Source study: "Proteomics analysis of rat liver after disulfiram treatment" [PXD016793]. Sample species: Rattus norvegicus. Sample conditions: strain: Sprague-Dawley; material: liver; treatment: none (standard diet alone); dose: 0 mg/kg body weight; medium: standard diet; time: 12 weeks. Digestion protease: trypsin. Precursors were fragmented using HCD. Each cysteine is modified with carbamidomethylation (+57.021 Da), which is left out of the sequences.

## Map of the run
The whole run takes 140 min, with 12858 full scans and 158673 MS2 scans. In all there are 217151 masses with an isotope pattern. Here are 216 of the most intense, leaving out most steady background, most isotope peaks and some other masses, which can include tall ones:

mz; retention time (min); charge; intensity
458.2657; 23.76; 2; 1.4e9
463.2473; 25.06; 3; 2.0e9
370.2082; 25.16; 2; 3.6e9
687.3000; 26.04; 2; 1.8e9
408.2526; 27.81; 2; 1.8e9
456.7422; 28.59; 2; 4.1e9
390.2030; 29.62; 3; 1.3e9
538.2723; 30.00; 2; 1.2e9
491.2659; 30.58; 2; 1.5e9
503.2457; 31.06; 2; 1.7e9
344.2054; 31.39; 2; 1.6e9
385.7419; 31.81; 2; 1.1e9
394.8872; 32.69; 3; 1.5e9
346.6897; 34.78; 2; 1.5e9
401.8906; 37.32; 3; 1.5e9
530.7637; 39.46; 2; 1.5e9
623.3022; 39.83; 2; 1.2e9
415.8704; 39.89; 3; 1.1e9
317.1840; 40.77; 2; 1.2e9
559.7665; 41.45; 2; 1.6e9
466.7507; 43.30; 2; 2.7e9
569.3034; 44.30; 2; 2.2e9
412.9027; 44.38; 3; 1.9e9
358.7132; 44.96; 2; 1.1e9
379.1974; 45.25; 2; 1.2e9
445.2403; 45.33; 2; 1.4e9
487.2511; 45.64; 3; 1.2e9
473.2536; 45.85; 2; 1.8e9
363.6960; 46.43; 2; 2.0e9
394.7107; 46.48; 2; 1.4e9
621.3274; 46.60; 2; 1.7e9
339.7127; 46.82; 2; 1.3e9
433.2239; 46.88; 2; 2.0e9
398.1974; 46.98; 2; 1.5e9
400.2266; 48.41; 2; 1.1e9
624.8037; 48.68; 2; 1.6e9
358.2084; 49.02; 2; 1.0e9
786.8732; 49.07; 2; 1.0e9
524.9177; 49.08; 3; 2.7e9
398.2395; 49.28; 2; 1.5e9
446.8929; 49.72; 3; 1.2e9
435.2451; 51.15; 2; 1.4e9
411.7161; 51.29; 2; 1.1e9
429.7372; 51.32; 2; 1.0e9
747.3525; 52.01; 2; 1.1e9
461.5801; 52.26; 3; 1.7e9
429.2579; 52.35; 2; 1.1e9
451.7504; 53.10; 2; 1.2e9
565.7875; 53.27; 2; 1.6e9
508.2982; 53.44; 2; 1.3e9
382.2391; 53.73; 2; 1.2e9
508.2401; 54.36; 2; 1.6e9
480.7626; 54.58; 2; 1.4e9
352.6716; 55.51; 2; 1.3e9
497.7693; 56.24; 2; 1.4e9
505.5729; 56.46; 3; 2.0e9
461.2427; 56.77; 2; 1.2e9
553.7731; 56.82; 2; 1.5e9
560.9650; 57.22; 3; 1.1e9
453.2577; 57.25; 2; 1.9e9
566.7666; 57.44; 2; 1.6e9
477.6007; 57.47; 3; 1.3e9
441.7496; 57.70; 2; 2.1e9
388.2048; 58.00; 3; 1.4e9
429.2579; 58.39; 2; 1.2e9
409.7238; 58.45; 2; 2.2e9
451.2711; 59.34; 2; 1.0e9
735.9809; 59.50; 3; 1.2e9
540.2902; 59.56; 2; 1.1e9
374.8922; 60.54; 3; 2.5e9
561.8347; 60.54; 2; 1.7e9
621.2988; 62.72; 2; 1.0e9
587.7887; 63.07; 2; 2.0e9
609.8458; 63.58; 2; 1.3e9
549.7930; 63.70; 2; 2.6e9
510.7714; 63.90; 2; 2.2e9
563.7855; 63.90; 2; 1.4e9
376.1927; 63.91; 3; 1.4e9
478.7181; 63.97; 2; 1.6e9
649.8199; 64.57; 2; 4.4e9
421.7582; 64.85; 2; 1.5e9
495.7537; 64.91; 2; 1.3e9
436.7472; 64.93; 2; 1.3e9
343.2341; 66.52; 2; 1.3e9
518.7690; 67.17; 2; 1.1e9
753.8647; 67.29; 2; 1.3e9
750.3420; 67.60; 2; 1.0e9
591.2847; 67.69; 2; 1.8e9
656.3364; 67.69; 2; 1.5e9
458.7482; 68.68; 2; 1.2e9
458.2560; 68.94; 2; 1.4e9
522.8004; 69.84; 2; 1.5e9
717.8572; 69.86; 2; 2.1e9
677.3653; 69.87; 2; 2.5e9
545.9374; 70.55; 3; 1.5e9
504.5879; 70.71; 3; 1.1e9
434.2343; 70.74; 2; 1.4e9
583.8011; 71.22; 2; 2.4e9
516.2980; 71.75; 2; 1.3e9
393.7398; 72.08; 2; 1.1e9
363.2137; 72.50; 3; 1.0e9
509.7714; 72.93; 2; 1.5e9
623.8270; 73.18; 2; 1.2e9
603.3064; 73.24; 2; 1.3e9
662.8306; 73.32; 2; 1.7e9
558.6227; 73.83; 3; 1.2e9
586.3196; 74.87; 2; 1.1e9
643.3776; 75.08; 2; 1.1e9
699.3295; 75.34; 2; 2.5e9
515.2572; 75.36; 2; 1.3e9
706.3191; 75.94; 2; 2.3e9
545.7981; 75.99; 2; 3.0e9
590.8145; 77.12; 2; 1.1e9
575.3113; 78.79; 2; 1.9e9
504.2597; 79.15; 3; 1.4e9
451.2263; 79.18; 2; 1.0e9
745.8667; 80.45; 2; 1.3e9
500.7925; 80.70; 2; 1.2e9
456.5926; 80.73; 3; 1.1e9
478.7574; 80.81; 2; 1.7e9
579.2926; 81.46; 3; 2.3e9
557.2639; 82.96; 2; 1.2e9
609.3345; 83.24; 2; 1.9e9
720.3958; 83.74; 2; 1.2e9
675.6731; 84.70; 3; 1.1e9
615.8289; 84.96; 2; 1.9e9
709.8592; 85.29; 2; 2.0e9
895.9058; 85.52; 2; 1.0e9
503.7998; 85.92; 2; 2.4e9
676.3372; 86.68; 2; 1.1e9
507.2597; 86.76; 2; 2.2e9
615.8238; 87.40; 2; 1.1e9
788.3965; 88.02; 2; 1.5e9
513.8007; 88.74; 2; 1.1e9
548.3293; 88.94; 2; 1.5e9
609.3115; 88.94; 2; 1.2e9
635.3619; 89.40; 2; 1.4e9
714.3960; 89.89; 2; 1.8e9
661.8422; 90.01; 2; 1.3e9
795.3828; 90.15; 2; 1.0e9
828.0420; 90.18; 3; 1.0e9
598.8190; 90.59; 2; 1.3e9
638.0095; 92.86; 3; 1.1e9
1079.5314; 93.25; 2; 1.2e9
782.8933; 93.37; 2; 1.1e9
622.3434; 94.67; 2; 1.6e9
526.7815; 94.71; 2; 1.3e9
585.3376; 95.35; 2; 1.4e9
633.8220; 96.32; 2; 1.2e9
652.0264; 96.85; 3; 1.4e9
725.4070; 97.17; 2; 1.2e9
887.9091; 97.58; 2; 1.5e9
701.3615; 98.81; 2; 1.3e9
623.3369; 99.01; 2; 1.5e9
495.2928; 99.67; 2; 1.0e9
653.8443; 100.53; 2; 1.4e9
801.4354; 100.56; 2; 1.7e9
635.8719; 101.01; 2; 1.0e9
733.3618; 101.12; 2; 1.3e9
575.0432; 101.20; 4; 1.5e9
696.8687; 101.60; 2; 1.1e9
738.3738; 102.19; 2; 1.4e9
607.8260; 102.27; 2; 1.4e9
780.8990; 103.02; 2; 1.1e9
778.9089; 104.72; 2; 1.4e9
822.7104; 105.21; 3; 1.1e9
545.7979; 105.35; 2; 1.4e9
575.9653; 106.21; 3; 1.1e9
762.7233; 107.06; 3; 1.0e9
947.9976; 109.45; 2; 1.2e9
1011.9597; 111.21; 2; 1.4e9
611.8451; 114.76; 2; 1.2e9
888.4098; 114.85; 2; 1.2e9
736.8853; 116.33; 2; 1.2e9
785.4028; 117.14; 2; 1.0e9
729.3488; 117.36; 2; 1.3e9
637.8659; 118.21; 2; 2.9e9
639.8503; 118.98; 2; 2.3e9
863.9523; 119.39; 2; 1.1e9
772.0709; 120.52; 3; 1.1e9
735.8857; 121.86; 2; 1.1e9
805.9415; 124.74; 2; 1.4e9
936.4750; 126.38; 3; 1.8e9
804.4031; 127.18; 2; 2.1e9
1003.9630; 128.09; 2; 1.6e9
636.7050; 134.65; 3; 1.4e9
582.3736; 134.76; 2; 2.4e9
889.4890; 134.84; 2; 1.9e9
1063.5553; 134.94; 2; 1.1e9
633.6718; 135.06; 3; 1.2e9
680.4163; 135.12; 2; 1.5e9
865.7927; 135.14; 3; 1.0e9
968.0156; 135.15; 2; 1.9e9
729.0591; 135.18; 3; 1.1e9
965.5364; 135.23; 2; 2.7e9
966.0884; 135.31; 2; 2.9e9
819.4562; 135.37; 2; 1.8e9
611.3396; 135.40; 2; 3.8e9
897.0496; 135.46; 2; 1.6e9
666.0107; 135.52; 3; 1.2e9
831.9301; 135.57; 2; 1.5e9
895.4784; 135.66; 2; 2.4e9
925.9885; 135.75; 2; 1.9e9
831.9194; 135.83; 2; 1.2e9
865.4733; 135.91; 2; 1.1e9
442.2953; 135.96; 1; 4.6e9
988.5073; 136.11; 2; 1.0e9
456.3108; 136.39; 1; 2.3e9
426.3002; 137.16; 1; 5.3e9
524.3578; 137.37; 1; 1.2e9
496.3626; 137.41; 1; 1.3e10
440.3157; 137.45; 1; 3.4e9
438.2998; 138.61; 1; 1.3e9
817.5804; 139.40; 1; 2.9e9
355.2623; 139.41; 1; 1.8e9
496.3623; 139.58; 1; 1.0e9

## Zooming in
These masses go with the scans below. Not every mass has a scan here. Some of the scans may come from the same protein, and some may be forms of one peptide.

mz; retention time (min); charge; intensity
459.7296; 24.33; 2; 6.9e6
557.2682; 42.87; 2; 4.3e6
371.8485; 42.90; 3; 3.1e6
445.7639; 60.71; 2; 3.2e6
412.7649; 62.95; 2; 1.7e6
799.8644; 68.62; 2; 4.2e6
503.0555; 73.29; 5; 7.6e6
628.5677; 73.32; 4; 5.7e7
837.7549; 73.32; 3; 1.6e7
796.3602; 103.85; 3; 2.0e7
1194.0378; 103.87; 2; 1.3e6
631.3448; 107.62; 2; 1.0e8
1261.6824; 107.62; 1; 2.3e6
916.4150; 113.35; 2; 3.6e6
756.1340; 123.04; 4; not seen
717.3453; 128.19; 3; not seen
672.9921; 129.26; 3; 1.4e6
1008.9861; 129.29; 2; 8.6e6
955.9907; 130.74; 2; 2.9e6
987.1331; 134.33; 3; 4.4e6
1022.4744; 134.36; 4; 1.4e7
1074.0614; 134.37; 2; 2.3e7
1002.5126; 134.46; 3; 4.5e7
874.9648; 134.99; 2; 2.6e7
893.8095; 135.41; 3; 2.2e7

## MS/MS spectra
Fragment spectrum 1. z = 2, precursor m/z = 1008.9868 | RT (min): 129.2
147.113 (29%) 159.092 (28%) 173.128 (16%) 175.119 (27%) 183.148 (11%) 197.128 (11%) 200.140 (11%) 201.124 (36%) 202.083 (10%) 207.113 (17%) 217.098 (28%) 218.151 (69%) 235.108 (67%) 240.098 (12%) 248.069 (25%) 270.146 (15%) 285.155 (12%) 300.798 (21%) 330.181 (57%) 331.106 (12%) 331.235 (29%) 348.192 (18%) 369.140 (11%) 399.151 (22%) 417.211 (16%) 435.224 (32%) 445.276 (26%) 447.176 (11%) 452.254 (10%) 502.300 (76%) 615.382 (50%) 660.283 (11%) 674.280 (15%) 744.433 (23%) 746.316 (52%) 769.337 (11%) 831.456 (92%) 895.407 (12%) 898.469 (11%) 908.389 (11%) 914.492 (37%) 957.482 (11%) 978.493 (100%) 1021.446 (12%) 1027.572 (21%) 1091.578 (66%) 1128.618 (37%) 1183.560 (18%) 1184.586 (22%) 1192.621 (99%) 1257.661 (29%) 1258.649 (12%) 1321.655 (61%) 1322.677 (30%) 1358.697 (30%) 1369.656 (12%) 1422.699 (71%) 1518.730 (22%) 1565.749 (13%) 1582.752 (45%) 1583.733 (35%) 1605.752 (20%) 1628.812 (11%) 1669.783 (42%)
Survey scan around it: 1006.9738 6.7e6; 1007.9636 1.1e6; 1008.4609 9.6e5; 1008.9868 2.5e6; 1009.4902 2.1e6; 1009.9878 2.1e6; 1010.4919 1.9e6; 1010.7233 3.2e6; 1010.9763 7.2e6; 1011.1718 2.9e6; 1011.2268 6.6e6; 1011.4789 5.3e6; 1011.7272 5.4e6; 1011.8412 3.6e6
Sequence: FSLSCTETLM[+15.9949]SELGNIAK
Assignment confidence: very high, 99%
Source protein: Guanine deaminase (Gda, Q9WTT6)
Assignments:
m/z 147.113: y1+
m/z 218.151: y2+
m/z 331.235: y3+
m/z 445.276: y4+
m/z 502.300: y5+
m/z 615.382: y6+
m/z 744.433: y7+
m/z 831.456: y8+
m/z 978.493: y9+
m/z 1091.578: y10+
m/z 1192.621: y11+
m/z 1321.655: y12+
m/z 1422.699: y13+
m/z 1582.752: y14+
m/z 1669.783: y15+
m/z 235.108: b2+
m/z 348.192: b3+
m/z 435.224: b4+
m/z 200.140: y2-H2O+
m/z 201.124: y2-NH3+
m/z 914.492: y9-CH4SO+
m/z 1027.572: y10-CH4SO+
m/z 1257.661: y12-CH4SO+
m/z 217.098: b2-H2O+
m/z 330.181: b3-H2O+
m/z 417.211: b4-H2O+
m/z 908.389: b8-H2O+
m/z 207.113: a2+
m/z 248.069: int. SC
m/z 285.155: int. LGN

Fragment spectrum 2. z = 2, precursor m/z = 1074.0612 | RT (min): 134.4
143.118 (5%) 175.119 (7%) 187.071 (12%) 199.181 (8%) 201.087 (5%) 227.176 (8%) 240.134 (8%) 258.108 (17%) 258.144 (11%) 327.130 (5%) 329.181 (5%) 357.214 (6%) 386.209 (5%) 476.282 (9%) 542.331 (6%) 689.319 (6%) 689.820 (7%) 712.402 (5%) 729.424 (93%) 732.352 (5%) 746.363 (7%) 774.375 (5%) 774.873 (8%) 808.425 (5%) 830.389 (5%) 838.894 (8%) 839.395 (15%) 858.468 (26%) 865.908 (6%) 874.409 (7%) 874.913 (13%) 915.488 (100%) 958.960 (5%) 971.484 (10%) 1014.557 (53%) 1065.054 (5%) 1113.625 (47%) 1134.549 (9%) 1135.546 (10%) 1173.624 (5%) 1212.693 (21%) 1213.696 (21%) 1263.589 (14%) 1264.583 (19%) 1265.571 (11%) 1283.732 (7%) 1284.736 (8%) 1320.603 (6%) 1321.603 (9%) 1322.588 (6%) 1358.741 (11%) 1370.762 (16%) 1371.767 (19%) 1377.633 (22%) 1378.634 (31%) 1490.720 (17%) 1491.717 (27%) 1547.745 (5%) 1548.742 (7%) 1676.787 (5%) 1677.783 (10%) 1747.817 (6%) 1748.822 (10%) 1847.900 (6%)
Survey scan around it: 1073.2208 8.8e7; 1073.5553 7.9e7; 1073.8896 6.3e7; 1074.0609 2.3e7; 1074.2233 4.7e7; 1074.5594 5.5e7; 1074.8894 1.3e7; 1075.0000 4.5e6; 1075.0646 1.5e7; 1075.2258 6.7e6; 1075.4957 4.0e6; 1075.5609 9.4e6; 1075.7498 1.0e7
Sequence: EIGNFEVGKDFDALLINPR
Assignment confidence: low, 60%
Lower-ranked matches: none of these [low, 40%]
Source protein: Guanine deaminase (Gda, Q9WTT6), if the peptide is right
Assignments:
m/z 175.119: y1+
m/z 386.209: y3+
m/z 1173.624: y10+
m/z 1358.741: y12+
m/z 1283.732: y11-H2O+
m/z 858.468: y15-H2O++
m/z 915.488: y16-H2O++
m/z 1065.054: p-H2O++
m/z 1284.736: y11-H2O+ 13C
Likely interfering peptide: ILTVEDHYYEGGIGEAVSAVVVGEPGVTVTR, charge 3, m/z 1072.89; its peaks: b2+ 227.176, y4+ 476.282, y7+ 729.424, b7+ 808.425, b8+ 971.484, y10+ 1014.557, y11+ 1113.625, b9+ 1134.549, y12+ 1212.693, b10+ 1263.589, b11+ 1320.603, y14+ 1370.762, b12+ 1377.633, b13+ 1490.720, b14+ 1547.745, b15+ 1676.787, b16+ 1747.817

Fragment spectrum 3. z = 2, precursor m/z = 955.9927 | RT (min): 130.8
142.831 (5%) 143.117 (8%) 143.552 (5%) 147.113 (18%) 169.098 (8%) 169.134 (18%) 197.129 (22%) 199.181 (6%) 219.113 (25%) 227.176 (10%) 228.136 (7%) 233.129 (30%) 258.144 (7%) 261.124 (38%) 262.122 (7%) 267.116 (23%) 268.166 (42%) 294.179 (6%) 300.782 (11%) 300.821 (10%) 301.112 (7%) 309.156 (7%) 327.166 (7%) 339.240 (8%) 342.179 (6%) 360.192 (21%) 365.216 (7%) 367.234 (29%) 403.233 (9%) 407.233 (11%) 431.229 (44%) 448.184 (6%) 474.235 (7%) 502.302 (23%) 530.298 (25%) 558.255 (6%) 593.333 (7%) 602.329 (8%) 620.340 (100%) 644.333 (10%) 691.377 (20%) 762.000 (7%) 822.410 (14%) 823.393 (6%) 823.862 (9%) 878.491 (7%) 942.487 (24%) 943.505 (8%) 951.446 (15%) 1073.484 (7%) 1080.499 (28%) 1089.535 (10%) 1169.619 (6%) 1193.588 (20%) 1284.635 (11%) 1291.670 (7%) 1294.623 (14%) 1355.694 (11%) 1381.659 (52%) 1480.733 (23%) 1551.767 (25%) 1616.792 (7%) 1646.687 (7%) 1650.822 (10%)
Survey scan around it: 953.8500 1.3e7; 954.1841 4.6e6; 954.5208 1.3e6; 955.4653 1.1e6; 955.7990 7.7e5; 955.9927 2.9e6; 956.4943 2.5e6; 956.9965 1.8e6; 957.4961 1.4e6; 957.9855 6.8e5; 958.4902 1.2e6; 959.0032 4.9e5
Sequence: YPVAVSTLEEMAPGTAFK
Assignment confidence: high, 90%
Source protein: 2-oxoadipate dehydrogenase complex component E1 (Dhtkd1, Q4KLP0)
Assignments:
m/z 147.113: y1+
m/z 294.179: y2+
m/z 365.216: y3+
m/z 620.340: y6+
m/z 691.377: y7+
m/z 822.410: y8+
m/z 951.446: y9+
m/z 1080.499: y10+
m/z 1193.588: y11+
m/z 1294.623: y12+
m/z 1381.659: y13+
m/z 1480.733: y14+
m/z 1551.767: y15+
m/z 1650.822: y16+
m/z 261.124: b2+
m/z 360.192: b3+
m/z 431.229: b4+
m/z 530.298: b5+
m/z 1089.535: b10+
m/z 602.329: y6-H2O+
m/z 342.179: b3-H2O+
m/z 942.487: b9-H2O+
m/z 233.129: a2+
m/z 403.233: a4+
m/z 502.302: a5+
m/z 169.098: int. AP
m/z 169.134: int. PV-CO
m/z 197.129: int. PV
m/z 219.113: int. AF
m/z 258.144: int. AVS
m/z 268.166: int. PVA
m/z 327.166: int. APGT
m/z 367.234: int. PVAV
m/z 474.235: int. PGTAF

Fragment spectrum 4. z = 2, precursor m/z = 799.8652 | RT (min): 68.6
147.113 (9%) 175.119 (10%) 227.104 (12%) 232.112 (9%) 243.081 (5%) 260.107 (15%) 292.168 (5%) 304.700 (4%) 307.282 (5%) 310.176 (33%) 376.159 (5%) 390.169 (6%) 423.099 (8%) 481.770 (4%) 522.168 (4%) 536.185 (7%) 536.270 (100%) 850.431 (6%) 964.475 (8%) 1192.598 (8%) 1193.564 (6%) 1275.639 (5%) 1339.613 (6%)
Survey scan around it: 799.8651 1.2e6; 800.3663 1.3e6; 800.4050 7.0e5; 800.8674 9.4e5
Sequence: VCM[+15.9949]DLNNTVPEYK
Assignment confidence: very high, 99%
Source protein: Guanine deaminase (Gda, Q9WTT6)
Assignments:
m/z 147.113: y1+
m/z 310.176: y2+
m/z 536.270: y4+
m/z 850.431: y7+
m/z 964.475: y8+
m/z 1339.613: y11+
m/z 260.107: b2+
m/z 522.168: b4+
m/z 292.168: y2-H2O+
m/z 232.112: a2+
m/z 227.104: int. PE
m/z 390.169: int. PEY
m/z 423.099: int. CM[+15.9949]D
m/z 536.185: int. CM[+15.9949]DL

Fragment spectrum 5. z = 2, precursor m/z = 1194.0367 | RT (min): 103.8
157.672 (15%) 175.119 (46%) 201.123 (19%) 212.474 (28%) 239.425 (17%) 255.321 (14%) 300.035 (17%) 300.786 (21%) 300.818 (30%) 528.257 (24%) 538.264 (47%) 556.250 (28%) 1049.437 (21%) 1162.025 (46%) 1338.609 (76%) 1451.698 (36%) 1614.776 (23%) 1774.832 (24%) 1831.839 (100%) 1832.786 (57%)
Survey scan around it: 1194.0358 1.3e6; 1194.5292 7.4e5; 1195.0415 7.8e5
Sequence: TVM[+15.9949]AHGCYLSEEELNVFSER
Assignment confidence: high, 90%
Source protein: Guanine deaminase (Gda, Q9WTT6)
Assignments:
m/z 175.119: y1+
m/z 538.264: y4+
m/z 1338.609: y11+
m/z 1451.698: y12+
m/z 1614.776: y13+
m/z 1831.839: y15+
m/z 201.123: b2+
m/z 556.250: b5+
m/z 1049.437: b9+
m/z 1832.786: b16-NH3+
m/z 528.257: a5+

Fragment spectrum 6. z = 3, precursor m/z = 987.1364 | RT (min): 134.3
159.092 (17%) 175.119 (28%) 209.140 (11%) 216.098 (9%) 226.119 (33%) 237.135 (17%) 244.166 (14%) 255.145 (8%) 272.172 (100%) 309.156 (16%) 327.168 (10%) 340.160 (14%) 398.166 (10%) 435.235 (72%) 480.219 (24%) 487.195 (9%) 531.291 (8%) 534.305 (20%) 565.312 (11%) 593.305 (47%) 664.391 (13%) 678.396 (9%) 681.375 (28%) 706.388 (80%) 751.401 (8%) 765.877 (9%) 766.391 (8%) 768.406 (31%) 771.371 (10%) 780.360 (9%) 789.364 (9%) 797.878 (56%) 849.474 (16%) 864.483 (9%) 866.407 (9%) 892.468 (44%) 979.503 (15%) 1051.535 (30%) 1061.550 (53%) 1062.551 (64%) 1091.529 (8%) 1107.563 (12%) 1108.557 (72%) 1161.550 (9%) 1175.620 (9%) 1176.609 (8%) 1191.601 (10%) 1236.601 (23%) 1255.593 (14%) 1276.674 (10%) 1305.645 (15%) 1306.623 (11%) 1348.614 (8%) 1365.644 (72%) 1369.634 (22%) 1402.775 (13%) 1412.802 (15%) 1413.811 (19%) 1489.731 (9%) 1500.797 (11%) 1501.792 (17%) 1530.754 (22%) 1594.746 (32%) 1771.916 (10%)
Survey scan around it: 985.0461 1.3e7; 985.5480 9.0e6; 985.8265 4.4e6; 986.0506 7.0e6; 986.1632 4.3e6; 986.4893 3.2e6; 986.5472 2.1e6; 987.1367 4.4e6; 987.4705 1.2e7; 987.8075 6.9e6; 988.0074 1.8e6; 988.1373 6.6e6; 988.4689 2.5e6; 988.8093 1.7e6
Sequence: HVQDIIWSQEEPQNM[+15.9949]GPWSFVYPR
Assignment confidence: very high, 99%
Source protein: 2-oxoadipate dehydrogenase complex component E1 (Dhtkd1, Q4KLP0)
Assignments:
m/z 175.119: y1+
m/z 272.172: y2+
m/z 435.235: y3+
m/z 534.305: y4+
m/z 681.375: y5+
m/z 768.406: y6+
m/z 1051.535: y8+
m/z 1108.557: y9+
m/z 1255.593: y10+
m/z 1369.634: y11+
m/z 1594.746: y13+
m/z 797.878: y13++
m/z 237.135: b2+
m/z 480.219: b4+
m/z 593.305: b5+
m/z 706.388: b6+
m/z 892.468: b7+
m/z 979.503: b8+
m/z 1107.563: b9+
m/z 1236.601: b10+
m/z 1365.644: b11+
m/z 255.145: y2-NH3+
m/z 1091.529: y9-NH3+
m/z 1191.601: y10-CH4SO+
m/z 1305.645: y11-CH4SO+
m/z 1530.754: y13-CH4SO+
m/z 765.877: y13-CH4SO++
m/z 789.364: y13-NH3++
m/z 1348.614: b11-NH3+
m/z 209.140: a2+
m/z 565.312: a5+
m/z 678.396: a6+
m/z 216.098: int. SQ
m/z 226.119: int. PQ
m/z 340.160: int. PQN
m/z 487.195: int. PQNM[+15.9949]
m/z 159.092: Imm-W

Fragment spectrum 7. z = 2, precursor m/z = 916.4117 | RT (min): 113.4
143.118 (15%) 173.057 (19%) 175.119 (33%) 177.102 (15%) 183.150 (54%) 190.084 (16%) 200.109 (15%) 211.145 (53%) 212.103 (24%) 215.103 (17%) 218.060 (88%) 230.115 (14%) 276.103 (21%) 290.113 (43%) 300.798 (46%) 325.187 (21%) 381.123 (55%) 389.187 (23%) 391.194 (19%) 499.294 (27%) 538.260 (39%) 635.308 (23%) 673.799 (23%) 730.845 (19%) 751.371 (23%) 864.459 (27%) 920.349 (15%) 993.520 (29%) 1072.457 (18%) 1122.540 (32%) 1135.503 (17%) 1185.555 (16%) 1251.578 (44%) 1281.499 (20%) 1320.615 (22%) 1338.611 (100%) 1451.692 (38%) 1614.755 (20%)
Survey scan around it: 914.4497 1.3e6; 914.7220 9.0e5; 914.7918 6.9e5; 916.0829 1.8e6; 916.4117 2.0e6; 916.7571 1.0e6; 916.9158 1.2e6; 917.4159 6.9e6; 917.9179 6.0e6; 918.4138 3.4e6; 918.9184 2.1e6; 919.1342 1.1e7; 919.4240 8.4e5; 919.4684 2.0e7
Compared with scan 5, this peptide measures about 555.25 Da lighter. The peaks in common include that scan's y1+, y4+, y11+, y12+ and y13+.
Sequence: GCYLSEEELNVFSER
Assignment confidence: very high, 99%
Source protein: Guanine deaminase (Gda, Q9WTT6)
Assignments:
m/z 175.119: y1+
m/z 391.194: y3+
m/z 538.260: y4+
m/z 751.371: y6+
m/z 864.459: y7+
m/z 1122.540: y9+
m/z 1251.578: y10+
m/z 1338.611: y11+
m/z 1451.692: y12+
m/z 1614.755: y13+
m/z 218.060: b2+
m/z 381.123: b3+
m/z 1320.615: y11-H2O+

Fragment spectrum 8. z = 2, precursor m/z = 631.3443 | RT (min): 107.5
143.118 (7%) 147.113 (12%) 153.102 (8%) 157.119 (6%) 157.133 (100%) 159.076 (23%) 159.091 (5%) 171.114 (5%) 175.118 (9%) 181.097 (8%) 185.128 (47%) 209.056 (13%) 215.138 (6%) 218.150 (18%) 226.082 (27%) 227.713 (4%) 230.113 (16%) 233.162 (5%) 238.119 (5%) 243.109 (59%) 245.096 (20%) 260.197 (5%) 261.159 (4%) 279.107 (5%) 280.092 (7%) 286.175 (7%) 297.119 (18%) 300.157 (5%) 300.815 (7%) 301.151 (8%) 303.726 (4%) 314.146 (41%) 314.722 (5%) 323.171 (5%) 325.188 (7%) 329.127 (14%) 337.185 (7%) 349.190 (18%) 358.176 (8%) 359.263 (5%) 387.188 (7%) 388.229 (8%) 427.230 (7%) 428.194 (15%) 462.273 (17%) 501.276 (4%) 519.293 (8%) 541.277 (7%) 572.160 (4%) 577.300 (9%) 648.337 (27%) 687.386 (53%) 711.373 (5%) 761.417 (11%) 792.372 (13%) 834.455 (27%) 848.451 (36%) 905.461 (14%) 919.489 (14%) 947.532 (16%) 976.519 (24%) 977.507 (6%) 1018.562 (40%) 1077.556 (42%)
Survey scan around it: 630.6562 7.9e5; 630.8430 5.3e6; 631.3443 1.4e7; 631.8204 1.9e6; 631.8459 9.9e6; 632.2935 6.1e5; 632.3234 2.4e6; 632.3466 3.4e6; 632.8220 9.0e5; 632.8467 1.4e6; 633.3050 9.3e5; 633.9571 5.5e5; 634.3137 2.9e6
Sequence: AITGASLADIMAK
Assignment confidence: very high, 99%
Source protein: Large ribosomal subunit protein eL24 (Rpl24, P83732)
Assignments:
m/z 147.113: y1+
m/z 218.150: y2+
m/z 349.190: y3+
m/z 462.273: y4+
m/z 577.300: y5+
m/z 648.337: y6+
m/z 761.417: y7+
m/z 848.451: y8+
m/z 919.489: y9+
m/z 976.519: y10+
m/z 1077.556: y11+
m/z 185.128: b2+
m/z 286.175: b3+
m/z 325.188: b4-H2O+
m/z 157.133: a2+
m/z 230.113: int. TGA
m/z 300.157: int. LAD
m/z 387.188: int. SLAD

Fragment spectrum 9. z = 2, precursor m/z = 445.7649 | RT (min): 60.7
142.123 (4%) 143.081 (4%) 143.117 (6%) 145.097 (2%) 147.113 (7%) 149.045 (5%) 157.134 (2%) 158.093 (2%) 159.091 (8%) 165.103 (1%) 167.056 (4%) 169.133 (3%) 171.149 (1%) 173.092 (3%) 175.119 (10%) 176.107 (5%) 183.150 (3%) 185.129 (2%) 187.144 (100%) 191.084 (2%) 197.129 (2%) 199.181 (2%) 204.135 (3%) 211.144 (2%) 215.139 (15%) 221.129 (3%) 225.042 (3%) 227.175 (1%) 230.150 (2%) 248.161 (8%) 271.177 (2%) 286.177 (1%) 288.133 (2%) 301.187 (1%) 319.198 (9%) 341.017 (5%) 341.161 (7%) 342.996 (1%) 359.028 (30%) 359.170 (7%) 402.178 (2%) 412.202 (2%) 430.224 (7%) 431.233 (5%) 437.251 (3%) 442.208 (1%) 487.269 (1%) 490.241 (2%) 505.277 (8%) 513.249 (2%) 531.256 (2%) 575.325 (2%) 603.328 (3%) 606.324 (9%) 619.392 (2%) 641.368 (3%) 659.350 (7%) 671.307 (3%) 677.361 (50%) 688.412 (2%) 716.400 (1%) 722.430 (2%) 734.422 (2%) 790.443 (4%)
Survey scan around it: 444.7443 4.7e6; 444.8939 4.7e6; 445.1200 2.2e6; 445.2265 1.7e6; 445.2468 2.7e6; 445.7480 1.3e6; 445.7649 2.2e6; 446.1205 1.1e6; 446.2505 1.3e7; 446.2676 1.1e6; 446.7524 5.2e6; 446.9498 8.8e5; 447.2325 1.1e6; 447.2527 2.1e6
Sequence: RDFAIIR
Assignment confidence: high, 90%
Source protein: 2-oxoadipate dehydrogenase complex component E1 (Dhtkd1, Q4KLP0)
Assignments:
m/z 175.119: y1+
m/z 619.392: y5+
m/z 734.422: y6+
m/z 490.241: b4+
m/z 603.328: b5+
m/z 716.400: b6+
m/z 158.093: y1-NH3+
m/z 271.177: y2-NH3+
m/z 402.178: b3-NH3+
m/z 688.412: a6+
m/z 437.251: p-NH3++

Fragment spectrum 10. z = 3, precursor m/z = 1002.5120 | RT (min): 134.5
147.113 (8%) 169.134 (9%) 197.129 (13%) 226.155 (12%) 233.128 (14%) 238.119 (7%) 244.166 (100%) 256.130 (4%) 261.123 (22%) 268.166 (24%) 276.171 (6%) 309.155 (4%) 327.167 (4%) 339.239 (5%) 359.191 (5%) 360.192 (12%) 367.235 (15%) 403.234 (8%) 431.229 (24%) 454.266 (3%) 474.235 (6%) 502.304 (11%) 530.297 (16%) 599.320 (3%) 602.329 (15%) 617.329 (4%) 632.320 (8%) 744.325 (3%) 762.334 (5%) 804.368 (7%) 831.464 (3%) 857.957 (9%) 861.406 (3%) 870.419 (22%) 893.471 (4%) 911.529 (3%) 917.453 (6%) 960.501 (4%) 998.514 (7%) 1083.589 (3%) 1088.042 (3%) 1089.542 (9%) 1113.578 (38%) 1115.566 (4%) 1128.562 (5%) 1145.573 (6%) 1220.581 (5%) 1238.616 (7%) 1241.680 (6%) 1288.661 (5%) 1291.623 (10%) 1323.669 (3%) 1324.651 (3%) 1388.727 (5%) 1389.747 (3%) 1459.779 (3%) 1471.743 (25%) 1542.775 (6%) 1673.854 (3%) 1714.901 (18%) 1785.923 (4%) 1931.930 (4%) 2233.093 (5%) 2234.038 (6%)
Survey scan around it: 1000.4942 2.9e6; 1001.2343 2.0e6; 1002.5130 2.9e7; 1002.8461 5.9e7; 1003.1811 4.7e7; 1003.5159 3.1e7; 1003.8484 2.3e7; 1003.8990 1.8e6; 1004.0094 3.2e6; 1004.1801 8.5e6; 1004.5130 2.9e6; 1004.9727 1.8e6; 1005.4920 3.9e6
Compared with scan 3, the neutral mass is about 1094.54 Da heavier. The peaks in common include scan 3's b2+, b3+, b4+, b5+, b10+ and y1+. Shifted by that mass: scan 3's y3+ to 1459.779 (y14+ here), y6+ to 1714.901 (y17+ here), y7+ to 1785.923 (y18+ here).
Sequence: YPVAVSTLEEMAPGTAFKPVIGDSSVDPK
Assignment confidence: very high, 98%
Source protein: 2-oxoadipate dehydrogenase complex component E1 (Dhtkd1, Q4KLP0)
Assignments:
m/z 147.113: y1+
m/z 244.166: y2+
m/z 359.191: y3+
m/z 632.320: y6+
m/z 804.368: y8+
m/z 917.453: y9+
m/z 1113.578: y11+
m/z 1241.680: y12+
m/z 1459.779: y14+
m/z 1714.901: y17+
m/z 857.957: y17++
m/z 1785.923: y18+
m/z 893.471: y18++
m/z 1088.042: y21++
m/z 1238.616: y24++
m/z 1323.669: y26++
m/z 261.123: b2+
m/z 360.192: b3+
m/z 431.229: b4+
m/z 530.297: b5+
m/z 617.329: b6+
m/z 831.464: b8+
m/z 960.501: b9+
m/z 1089.542: b10+
m/z 1220.581: b11+
m/z 1291.623: b12+
m/z 226.155: y2-H2O+
m/z 998.514: y10-H2O+
m/z 599.320: b6-H2O+
m/z 233.128: a2+
m/z 403.234: a4+
m/z 502.304: a5+
m/z 169.134: int. PV-CO
m/z 197.129: int. PV
m/z 238.119: int. PGT-H2O
m/z 256.130: int. PGT
m/z 268.166: int. PVA
m/z 276.171: int. FK
m/z 327.167: int. APGT
m/z 367.235: int. PVAV
m/z 454.266: int. PVAVS
m/z 474.235: int. PGTAF
m/z 602.329: int. PGTAFK

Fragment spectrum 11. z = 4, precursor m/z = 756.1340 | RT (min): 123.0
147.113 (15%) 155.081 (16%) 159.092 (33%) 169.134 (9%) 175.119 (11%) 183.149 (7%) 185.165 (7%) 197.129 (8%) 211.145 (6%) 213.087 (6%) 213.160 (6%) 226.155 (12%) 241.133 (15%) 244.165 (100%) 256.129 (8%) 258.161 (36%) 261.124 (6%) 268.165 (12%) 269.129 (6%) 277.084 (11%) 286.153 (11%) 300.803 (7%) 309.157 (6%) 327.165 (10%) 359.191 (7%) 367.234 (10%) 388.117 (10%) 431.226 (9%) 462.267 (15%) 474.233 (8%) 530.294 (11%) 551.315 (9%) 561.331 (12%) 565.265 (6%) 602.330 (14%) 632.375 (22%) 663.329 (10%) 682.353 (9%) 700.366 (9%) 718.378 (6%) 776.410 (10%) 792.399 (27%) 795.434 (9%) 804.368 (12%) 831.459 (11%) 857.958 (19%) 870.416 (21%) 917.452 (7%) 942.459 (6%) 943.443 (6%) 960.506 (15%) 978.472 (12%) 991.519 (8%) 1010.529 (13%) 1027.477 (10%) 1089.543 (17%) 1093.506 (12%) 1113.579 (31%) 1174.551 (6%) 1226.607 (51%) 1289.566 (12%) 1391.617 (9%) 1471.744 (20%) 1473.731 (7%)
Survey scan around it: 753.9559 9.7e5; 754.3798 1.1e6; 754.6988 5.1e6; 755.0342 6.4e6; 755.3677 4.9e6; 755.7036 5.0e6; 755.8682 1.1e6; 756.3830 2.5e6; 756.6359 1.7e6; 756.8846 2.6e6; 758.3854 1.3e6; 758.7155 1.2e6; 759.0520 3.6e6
Against scan 10, this peptide measures about 15.99 Da heavier. The peaks in common include scan 10's b10+, y1+, y2+, y3+, y8+, y9+, y11+ and y17++.
Sequence: YPVAVSTLEEM[+15.9949]APGTAFKPVIGDSSVDPK
Assignment confidence: very high, 99%
Source protein: 2-oxoadipate dehydrogenase complex component E1 (Dhtkd1, Q4KLP0)
Assignments:
m/z 147.113: y1+
m/z 244.165: y2+
m/z 359.191: y3+
m/z 804.368: y8+
m/z 917.452: y9+
m/z 1113.579: y11+
m/z 857.958: y17++
m/z 261.124: b2+
m/z 431.226: b4+
m/z 530.294: b5+
m/z 718.378: b7+
m/z 831.459: b8+
m/z 960.506: b9+
m/z 1089.543: b10+
m/z 226.155: y2-H2O+
m/z 700.366: b7-H2O+
m/z 256.129: int. PGT
m/z 268.165: int. PVA
m/z 327.165: int. APGT
m/z 367.234: int. PVAV
m/z 474.233: int. PGTAF
m/z 602.330: int. PGTAFK

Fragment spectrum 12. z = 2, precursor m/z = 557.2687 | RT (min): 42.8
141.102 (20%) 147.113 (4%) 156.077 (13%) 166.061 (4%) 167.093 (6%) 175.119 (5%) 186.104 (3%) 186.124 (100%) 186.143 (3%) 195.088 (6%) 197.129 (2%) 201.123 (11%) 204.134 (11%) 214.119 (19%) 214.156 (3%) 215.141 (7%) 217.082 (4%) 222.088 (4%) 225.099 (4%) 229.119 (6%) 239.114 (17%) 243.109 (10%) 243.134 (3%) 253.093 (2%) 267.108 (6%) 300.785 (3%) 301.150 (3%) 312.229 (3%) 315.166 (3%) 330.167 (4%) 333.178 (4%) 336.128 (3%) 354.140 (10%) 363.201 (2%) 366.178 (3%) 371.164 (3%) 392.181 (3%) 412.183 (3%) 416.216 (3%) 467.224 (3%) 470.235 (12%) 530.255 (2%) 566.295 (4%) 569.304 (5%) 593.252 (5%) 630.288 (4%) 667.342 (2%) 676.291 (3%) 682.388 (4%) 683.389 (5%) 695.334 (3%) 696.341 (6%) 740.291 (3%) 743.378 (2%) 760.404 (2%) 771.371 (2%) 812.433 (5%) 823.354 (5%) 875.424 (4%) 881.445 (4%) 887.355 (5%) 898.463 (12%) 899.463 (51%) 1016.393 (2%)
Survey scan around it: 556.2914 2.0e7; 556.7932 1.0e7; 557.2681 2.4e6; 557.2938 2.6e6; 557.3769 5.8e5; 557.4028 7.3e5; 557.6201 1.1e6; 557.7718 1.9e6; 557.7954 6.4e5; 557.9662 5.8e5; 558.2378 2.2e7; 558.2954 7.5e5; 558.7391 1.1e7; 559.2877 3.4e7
Sequence: THDLYIQSH
Assignment confidence: very high, 99%
Source protein: Guanine deaminase (Gda, Q9WTT6)
Assignments:
m/z 156.077: y1+
m/z 243.109: y2+
m/z 371.164: y3+
m/z 760.404: y6+
m/z 875.424: y7+
m/z 239.114: b2+
m/z 354.140: b3+
m/z 467.224: b4+
m/z 630.288: b5+
m/z 743.378: b6+
m/z 225.099: y2-H2O+
m/z 336.128: b3-H2O+

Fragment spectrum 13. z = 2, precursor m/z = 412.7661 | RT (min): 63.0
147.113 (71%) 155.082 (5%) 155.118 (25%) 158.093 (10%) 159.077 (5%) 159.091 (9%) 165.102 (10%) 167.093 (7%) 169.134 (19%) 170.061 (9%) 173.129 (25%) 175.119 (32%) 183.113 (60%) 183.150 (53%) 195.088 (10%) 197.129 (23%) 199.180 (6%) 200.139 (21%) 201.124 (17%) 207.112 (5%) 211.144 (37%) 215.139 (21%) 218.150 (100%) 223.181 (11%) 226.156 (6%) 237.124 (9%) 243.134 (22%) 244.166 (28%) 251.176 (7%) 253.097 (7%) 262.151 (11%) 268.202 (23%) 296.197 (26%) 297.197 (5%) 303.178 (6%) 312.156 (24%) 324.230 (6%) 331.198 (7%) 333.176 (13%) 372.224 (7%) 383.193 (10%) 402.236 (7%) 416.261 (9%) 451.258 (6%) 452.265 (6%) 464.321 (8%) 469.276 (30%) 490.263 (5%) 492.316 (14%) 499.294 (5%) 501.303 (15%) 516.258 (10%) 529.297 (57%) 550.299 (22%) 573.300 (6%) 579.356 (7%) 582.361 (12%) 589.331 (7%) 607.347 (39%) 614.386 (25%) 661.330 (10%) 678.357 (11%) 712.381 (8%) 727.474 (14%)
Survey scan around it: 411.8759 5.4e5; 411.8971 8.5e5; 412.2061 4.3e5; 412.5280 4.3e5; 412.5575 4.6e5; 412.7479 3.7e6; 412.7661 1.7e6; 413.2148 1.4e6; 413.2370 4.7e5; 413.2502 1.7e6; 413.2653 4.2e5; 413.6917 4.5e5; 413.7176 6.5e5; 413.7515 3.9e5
Sequence: PLIVASPK
Assignment confidence: very high, 99%
Source protein: 2-oxoadipate dehydrogenase complex component E1 (Dhtkd1, Q4KLP0)
Assignments:
m/z 147.113: y1+
m/z 244.166: y2+
m/z 331.198: y3+
m/z 402.236: y4+
m/z 501.303: y5+
m/z 614.386: y6+
m/z 727.474: y7+
m/z 211.144: b2+
m/z 324.230: b3+
m/z 226.156: y2-H2O+
m/z 183.150: a2+

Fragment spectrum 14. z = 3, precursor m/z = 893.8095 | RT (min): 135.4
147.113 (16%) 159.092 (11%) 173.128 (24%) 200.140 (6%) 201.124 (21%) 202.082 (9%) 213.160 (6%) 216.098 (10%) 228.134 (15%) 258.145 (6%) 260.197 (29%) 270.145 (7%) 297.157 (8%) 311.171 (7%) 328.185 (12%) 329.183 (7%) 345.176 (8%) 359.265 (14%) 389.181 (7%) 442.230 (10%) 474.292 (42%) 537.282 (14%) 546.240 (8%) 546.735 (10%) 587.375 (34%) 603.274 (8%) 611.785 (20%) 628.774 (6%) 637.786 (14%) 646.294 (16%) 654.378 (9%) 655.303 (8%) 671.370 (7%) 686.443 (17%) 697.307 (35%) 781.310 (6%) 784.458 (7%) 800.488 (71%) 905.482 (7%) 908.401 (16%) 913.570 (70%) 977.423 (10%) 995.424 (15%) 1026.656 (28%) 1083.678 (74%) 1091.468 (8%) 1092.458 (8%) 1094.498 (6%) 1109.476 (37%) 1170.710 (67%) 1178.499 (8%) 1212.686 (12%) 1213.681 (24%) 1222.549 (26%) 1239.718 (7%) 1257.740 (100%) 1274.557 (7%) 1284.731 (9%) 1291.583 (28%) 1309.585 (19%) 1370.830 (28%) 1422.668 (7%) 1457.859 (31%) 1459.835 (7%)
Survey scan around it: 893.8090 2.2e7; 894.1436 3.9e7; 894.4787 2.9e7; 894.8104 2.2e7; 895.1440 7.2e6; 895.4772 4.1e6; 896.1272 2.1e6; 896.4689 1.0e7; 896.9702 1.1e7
Sequence: GASIAHCPNSNLSLSSGLLNVLDVLK
Assignment confidence: very high, 99%
Source protein: Guanine deaminase (Gda, Q9WTT6)
Assignments:
m/z 147.113: y1+
m/z 260.197: y2+
m/z 359.265: y3+
m/z 474.292: y4+
m/z 587.375: y5+
m/z 686.443: y6+
m/z 800.488: y7+
m/z 913.570: y8+
m/z 1026.656: y9+
m/z 1083.678: y10+
m/z 1170.710: y11+
m/z 1257.740: y12+
m/z 1370.830: y13+
m/z 1457.859: y14+
m/z 216.098: b3+
m/z 329.183: b4+
m/z 537.282: b6+
m/z 697.307: b7+
m/z 908.401: b9+
m/z 995.424: b10+
m/z 1109.476: b11+
m/z 1222.549: b12+
m/z 611.785: b12++
m/z 1309.585: b13+
m/z 655.303: b13++
m/z 1422.668: b14+
m/z 1239.718: y12-H2O+
m/z 311.171: b4-H2O+
m/z 977.423: b10-H2O+
m/z 1091.468: b11-H2O+
m/z 1092.458: b11-NH3+
m/z 546.240: b11-H2O++
m/z 546.735: b11-NH3++
m/z 603.274: b12-NH3++
m/z 1291.583: b13-H2O+
m/z 646.294: b13-H2O++
m/z 173.128: int. SI-CO
m/z 200.140: int. NL-CO
m/z 201.124: int. SI
m/z 202.082: int. NS
m/z 213.160: int. VL
m/z 228.134: int. NL
m/z 258.145: int. SGL
m/z 328.185: int. VLD
m/z 345.176: int. LSSG
m/z 442.230: int. NVLD

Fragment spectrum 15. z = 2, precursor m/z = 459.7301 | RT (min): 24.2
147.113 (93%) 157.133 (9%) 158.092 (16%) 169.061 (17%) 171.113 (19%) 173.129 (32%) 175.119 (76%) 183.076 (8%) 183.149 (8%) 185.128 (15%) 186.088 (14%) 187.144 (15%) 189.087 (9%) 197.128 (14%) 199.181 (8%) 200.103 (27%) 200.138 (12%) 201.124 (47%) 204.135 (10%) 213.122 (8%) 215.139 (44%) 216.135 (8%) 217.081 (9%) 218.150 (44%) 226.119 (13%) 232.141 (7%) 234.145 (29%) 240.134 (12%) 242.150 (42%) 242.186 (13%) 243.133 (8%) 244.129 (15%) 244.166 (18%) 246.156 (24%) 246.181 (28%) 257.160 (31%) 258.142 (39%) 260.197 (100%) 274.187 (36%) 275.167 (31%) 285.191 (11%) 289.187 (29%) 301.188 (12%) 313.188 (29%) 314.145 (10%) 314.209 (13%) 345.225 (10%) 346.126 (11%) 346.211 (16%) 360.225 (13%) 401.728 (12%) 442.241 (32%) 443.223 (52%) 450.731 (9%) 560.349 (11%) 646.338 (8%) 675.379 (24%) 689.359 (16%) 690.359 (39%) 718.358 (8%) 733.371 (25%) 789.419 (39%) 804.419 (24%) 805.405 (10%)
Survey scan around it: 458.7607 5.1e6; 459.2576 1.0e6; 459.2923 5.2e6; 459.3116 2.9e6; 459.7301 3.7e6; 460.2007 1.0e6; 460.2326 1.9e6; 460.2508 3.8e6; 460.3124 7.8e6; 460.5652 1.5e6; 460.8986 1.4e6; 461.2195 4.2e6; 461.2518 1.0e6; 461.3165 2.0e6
Sequence: GQSEEIQK
Assignment confidence: low, 50%
Lower-ranked matches: none of these [low, 50%]
Source protein: Large ribosomal subunit protein eL24 (Rpl24, P83732), if the peptide is right
Assignments:
m/z 147.113: y1+
m/z 275.167: y2+
m/z 646.338: y5+
m/z 733.371: y6+
m/z 186.088: b2+
m/z 257.160: y2-H2O+
m/z 258.142: y2-NH3+
m/z 169.061: b2-NH3+
m/z 158.092: a2+

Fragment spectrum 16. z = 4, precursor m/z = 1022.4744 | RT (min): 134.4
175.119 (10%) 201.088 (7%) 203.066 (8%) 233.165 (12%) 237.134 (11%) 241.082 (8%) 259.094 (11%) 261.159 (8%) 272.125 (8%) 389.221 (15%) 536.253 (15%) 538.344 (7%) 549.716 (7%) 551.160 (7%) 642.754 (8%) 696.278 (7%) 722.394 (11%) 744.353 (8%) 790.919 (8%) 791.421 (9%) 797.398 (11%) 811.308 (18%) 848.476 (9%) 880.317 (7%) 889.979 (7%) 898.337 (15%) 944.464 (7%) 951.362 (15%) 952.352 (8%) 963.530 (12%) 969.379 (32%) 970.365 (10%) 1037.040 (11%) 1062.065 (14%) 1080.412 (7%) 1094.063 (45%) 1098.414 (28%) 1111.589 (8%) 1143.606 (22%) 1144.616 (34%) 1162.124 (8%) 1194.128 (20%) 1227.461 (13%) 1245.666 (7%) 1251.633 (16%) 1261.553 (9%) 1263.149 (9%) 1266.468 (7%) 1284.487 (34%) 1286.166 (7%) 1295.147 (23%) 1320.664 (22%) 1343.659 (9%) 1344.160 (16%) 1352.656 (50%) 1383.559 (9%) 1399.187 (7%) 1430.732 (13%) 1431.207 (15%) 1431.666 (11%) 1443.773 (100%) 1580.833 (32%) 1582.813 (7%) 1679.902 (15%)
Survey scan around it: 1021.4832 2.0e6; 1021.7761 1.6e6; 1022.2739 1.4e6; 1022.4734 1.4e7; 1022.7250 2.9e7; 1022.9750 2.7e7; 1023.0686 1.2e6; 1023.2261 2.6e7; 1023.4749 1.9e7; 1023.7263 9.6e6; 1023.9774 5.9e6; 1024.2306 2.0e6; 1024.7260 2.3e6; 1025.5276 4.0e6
Sequence: FLQM[+15.9949]CDSAEEGVDSDTVNM[+15.9949]FVVHPTTPAQYFHLLR
Assignment confidence: very high, 99%
Source protein: 2-oxoadipate dehydrogenase complex component E1 (Dhtkd1, Q4KLP0)
Assignments:
m/z 175.119: y1+
m/z 538.344: y4+
m/z 848.476: y6+
m/z 1144.616: y9+
m/z 1245.666: y10+
m/z 1443.773: y12+
m/z 722.394: y12++
m/z 1580.833: y13+
m/z 790.919: y13++
m/z 1679.902: y14+
m/z 889.979: y15++
m/z 963.530: y16++
m/z 1037.040: y17++
m/z 1094.063: y18++
m/z 1143.606: y19++
m/z 1194.128: y20++
m/z 1251.633: y21++
m/z 1295.147: y22++
m/z 1352.656: y23++
m/z 1430.732: y25++
m/z 261.159: b2+
m/z 389.221: b3+
m/z 536.253: b4+
m/z 696.278: b5+
m/z 811.308: b6+
m/z 898.337: b7+
m/z 969.379: b8+
m/z 1098.414: b9+
m/z 1227.461: b10+
m/z 1284.487: b11+
m/z 1383.559: b12+
m/z 1062.065: y18-CH4SO++
m/z 1111.589: y19-CH4SO++
m/z 1162.124: y20-CH4SO++
m/z 1263.149: y22-CH4SO++
m/z 1286.166: y22-H2O++
m/z 1320.664: y23-CH4SO++
m/z 1343.659: y23-H2O++
m/z 1344.160: y23-NH3++
m/z 880.317: b7-H2O+
m/z 951.362: b8-H2O+
m/z 952.352: b8-NH3+
m/z 1080.412: b9-H2O+
m/z 1266.468: b11-H2O+
m/z 233.165: a2+
m/z 201.088: int. AE
m/z 203.066: int. DS
m/z 237.134: int. VH
m/z 241.082: int. EE-H2O
m/z 259.094: int. EE
m/z 272.125: int. GVD
m/z 551.160: int. QM[+15.9949]CD
m/z 791.421: y13++ 13C

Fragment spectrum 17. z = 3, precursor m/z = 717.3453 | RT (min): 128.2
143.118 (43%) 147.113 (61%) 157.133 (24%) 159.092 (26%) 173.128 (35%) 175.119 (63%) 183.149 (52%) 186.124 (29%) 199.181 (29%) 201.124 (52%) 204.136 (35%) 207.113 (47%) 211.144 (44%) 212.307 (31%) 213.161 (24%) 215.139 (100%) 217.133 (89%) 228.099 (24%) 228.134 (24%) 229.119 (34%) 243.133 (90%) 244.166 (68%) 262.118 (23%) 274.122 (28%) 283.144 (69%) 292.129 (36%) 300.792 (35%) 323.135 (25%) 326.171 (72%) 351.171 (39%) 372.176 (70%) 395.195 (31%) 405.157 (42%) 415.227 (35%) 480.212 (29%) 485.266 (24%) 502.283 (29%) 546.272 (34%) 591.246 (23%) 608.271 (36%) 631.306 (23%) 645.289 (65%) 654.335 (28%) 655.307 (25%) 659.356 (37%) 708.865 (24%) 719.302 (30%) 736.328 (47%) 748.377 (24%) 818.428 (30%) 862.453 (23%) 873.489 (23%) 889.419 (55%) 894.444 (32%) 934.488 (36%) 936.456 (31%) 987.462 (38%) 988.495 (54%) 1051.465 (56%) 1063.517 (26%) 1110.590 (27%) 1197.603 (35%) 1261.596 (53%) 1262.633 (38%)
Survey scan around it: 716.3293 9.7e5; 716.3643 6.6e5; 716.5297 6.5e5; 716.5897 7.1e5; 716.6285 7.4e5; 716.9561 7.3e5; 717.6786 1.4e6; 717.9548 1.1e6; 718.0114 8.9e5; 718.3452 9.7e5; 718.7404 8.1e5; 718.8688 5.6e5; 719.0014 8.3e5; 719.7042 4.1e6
Sequence: LEELCPFPLDSLQQEM[+15.9949]GK
Assignment confidence: very high, 99%
Source protein: 2-oxoadipate dehydrogenase complex component E1 (Dhtkd1, Q4KLP0)
Assignments:
m/z 147.113: y1+
m/z 204.136: y2+
m/z 351.171: y3+
m/z 480.212: y4+
m/z 608.271: y5+
m/z 736.328: y6+
m/z 936.456: y8+
m/z 1051.465: y9+
m/z 1261.596: y11+
m/z 631.306: y11++
m/z 243.133: b2+
m/z 372.176: b3+
m/z 485.266: b4+
m/z 645.289: b5+
m/z 889.419: b7+
m/z 186.124: y2-H2O+
m/z 591.246: y5-NH3+
m/z 719.302: y6-NH3+
m/z 1197.603: y11-CH4SO+
m/z 215.139: a2+
m/z 326.171: int. PLD
m/z 405.157: int. CPF

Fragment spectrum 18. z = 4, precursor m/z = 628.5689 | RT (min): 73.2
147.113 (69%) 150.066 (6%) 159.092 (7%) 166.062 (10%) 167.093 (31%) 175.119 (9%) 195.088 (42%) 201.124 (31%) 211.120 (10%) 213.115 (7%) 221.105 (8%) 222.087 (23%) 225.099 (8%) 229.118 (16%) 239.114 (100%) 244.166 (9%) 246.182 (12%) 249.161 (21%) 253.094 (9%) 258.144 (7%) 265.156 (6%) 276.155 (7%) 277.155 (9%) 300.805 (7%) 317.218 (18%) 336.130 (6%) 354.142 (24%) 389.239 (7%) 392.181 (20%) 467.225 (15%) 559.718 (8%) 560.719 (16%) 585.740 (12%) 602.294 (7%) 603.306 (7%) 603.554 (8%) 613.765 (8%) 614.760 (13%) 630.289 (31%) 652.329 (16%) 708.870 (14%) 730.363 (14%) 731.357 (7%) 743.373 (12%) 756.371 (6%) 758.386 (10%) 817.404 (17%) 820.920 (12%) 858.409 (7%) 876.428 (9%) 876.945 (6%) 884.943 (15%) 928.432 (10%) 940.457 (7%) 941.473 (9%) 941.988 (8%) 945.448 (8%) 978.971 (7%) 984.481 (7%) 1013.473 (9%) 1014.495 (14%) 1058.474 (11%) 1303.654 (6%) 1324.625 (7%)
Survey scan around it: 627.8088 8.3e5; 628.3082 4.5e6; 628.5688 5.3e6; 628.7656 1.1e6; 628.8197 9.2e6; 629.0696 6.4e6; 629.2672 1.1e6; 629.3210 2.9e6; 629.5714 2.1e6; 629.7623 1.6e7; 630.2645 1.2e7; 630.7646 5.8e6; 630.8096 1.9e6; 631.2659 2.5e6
Relative to scan 12, the neutral mass is about 1397.72 Da heavier. Recurring here: that scan's b2+, b3+, b4+, b5+ and b6+.
Sequence: THDLYIQSHISENREEIEAVK
Assignment confidence: very high, 99%
Source protein: Guanine deaminase (Gda, Q9WTT6)
Assignments:
m/z 147.113: y1+
m/z 246.182: y2+
m/z 317.218: y3+
m/z 1303.654: y11+
m/z 652.329: y11++
m/z 708.870: y12++
m/z 820.920: y14++
m/z 884.943: y15++
m/z 758.386: y19+++
m/z 603.306: y20++++
m/z 239.114: b2+
m/z 354.142: b3+
m/z 467.225: b4+
m/z 630.289: b5+
m/z 743.373: b6+
m/z 876.428: y15-NH3++
m/z 221.105: b2-H2O+
m/z 336.130: b3-H2O+
m/z 940.457: b8-H2O+
m/z 211.120: a2+
m/z 602.294: a5+
m/z 201.124: int. IS
m/z 225.099: int. SH
m/z 229.118: int. DL
m/z 249.161: int. LY-CO
m/z 253.094: int. HD
m/z 277.155: int. LY
m/z 392.181: int. DLY
m/z 603.554: y20++++ 13C

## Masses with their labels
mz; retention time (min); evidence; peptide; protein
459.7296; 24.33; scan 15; GQSEEIQK (only a guess); Rpl24, if the peptide is right
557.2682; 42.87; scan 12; THDLYIQSH; Gda
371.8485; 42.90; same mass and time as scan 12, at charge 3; THDLYIQSH; Gda
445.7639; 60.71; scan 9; RDFAIIR; Dhtkd1
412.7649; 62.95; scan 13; PLIVASPK; Dhtkd1
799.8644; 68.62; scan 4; VCM[+15.9949]DLNNTVPEYK; Gda
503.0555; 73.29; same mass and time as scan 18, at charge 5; THDLYIQSHISENREEIEAVK; Gda
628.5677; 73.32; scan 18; THDLYIQSHISENREEIEAVK; Gda
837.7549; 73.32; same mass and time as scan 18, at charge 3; THDLYIQSHISENREEIEAVK; Gda
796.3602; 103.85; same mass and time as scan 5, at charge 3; TVM[+15.9949]AHGCYLSEEELNVFSER; Gda
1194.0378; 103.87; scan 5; TVM[+15.9949]AHGCYLSEEELNVFSER; Gda
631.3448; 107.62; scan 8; AITGASLADIMAK; Rpl24
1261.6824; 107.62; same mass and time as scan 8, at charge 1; AITGASLADIMAK; Rpl24
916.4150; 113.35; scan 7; GCYLSEEELNVFSER; Gda
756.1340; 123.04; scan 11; YPVAVSTLEEM[+15.9949]APGTAFKPVIGDSSVDPK; Dhtkd1
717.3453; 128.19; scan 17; LEELCPFPLDSLQQEM[+15.9949]GK; Dhtkd1
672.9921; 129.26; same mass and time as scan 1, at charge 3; FSLSCTETLM[+15.9949]SELGNIAK; Gda
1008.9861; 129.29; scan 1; FSLSCTETLM[+15.9949]SELGNIAK; Gda
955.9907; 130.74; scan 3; YPVAVSTLEEMAPGTAFK; Dhtkd1
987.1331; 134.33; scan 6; HVQDIIWSQEEPQNM[+15.9949]GPWSFVYPR; Dhtkd1
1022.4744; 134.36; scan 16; FLQM[+15.9949]CDSAEEGVDSDTVNM[+15.9949]FVVHPTTPAQYFHLLR; Dhtkd1
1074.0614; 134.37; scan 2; EIGNFEVGKDFDALLINPR (uncertain); Gda, if the peptide is right
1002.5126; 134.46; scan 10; YPVAVSTLEEMAPGTAFKPVIGDSSVDPK; Dhtkd1
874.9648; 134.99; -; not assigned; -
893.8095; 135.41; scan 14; GASIAHCPNSNLSLSSGLLNVLDVLK; Gda

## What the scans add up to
- Scans 1, 4, 5, 7, 12, 14 and 18: 7 peptides of Guanine deaminase (Gda, Q9WTT6). These scans cover residues 169-181, 214-252 and 275-320 of its 454 residues. Scan 2 may belong here too.
- Scans 3, 6, 9, 10, 11, 13, 16 and 17: 7 peptides of 2-oxoadipate dehydrogenase complex component E1 (Dhtkd1, Q4KLP0). These scans cover residues 716-750, 760-767, 772-800, 828-852 and 855-878 of its 920 residues.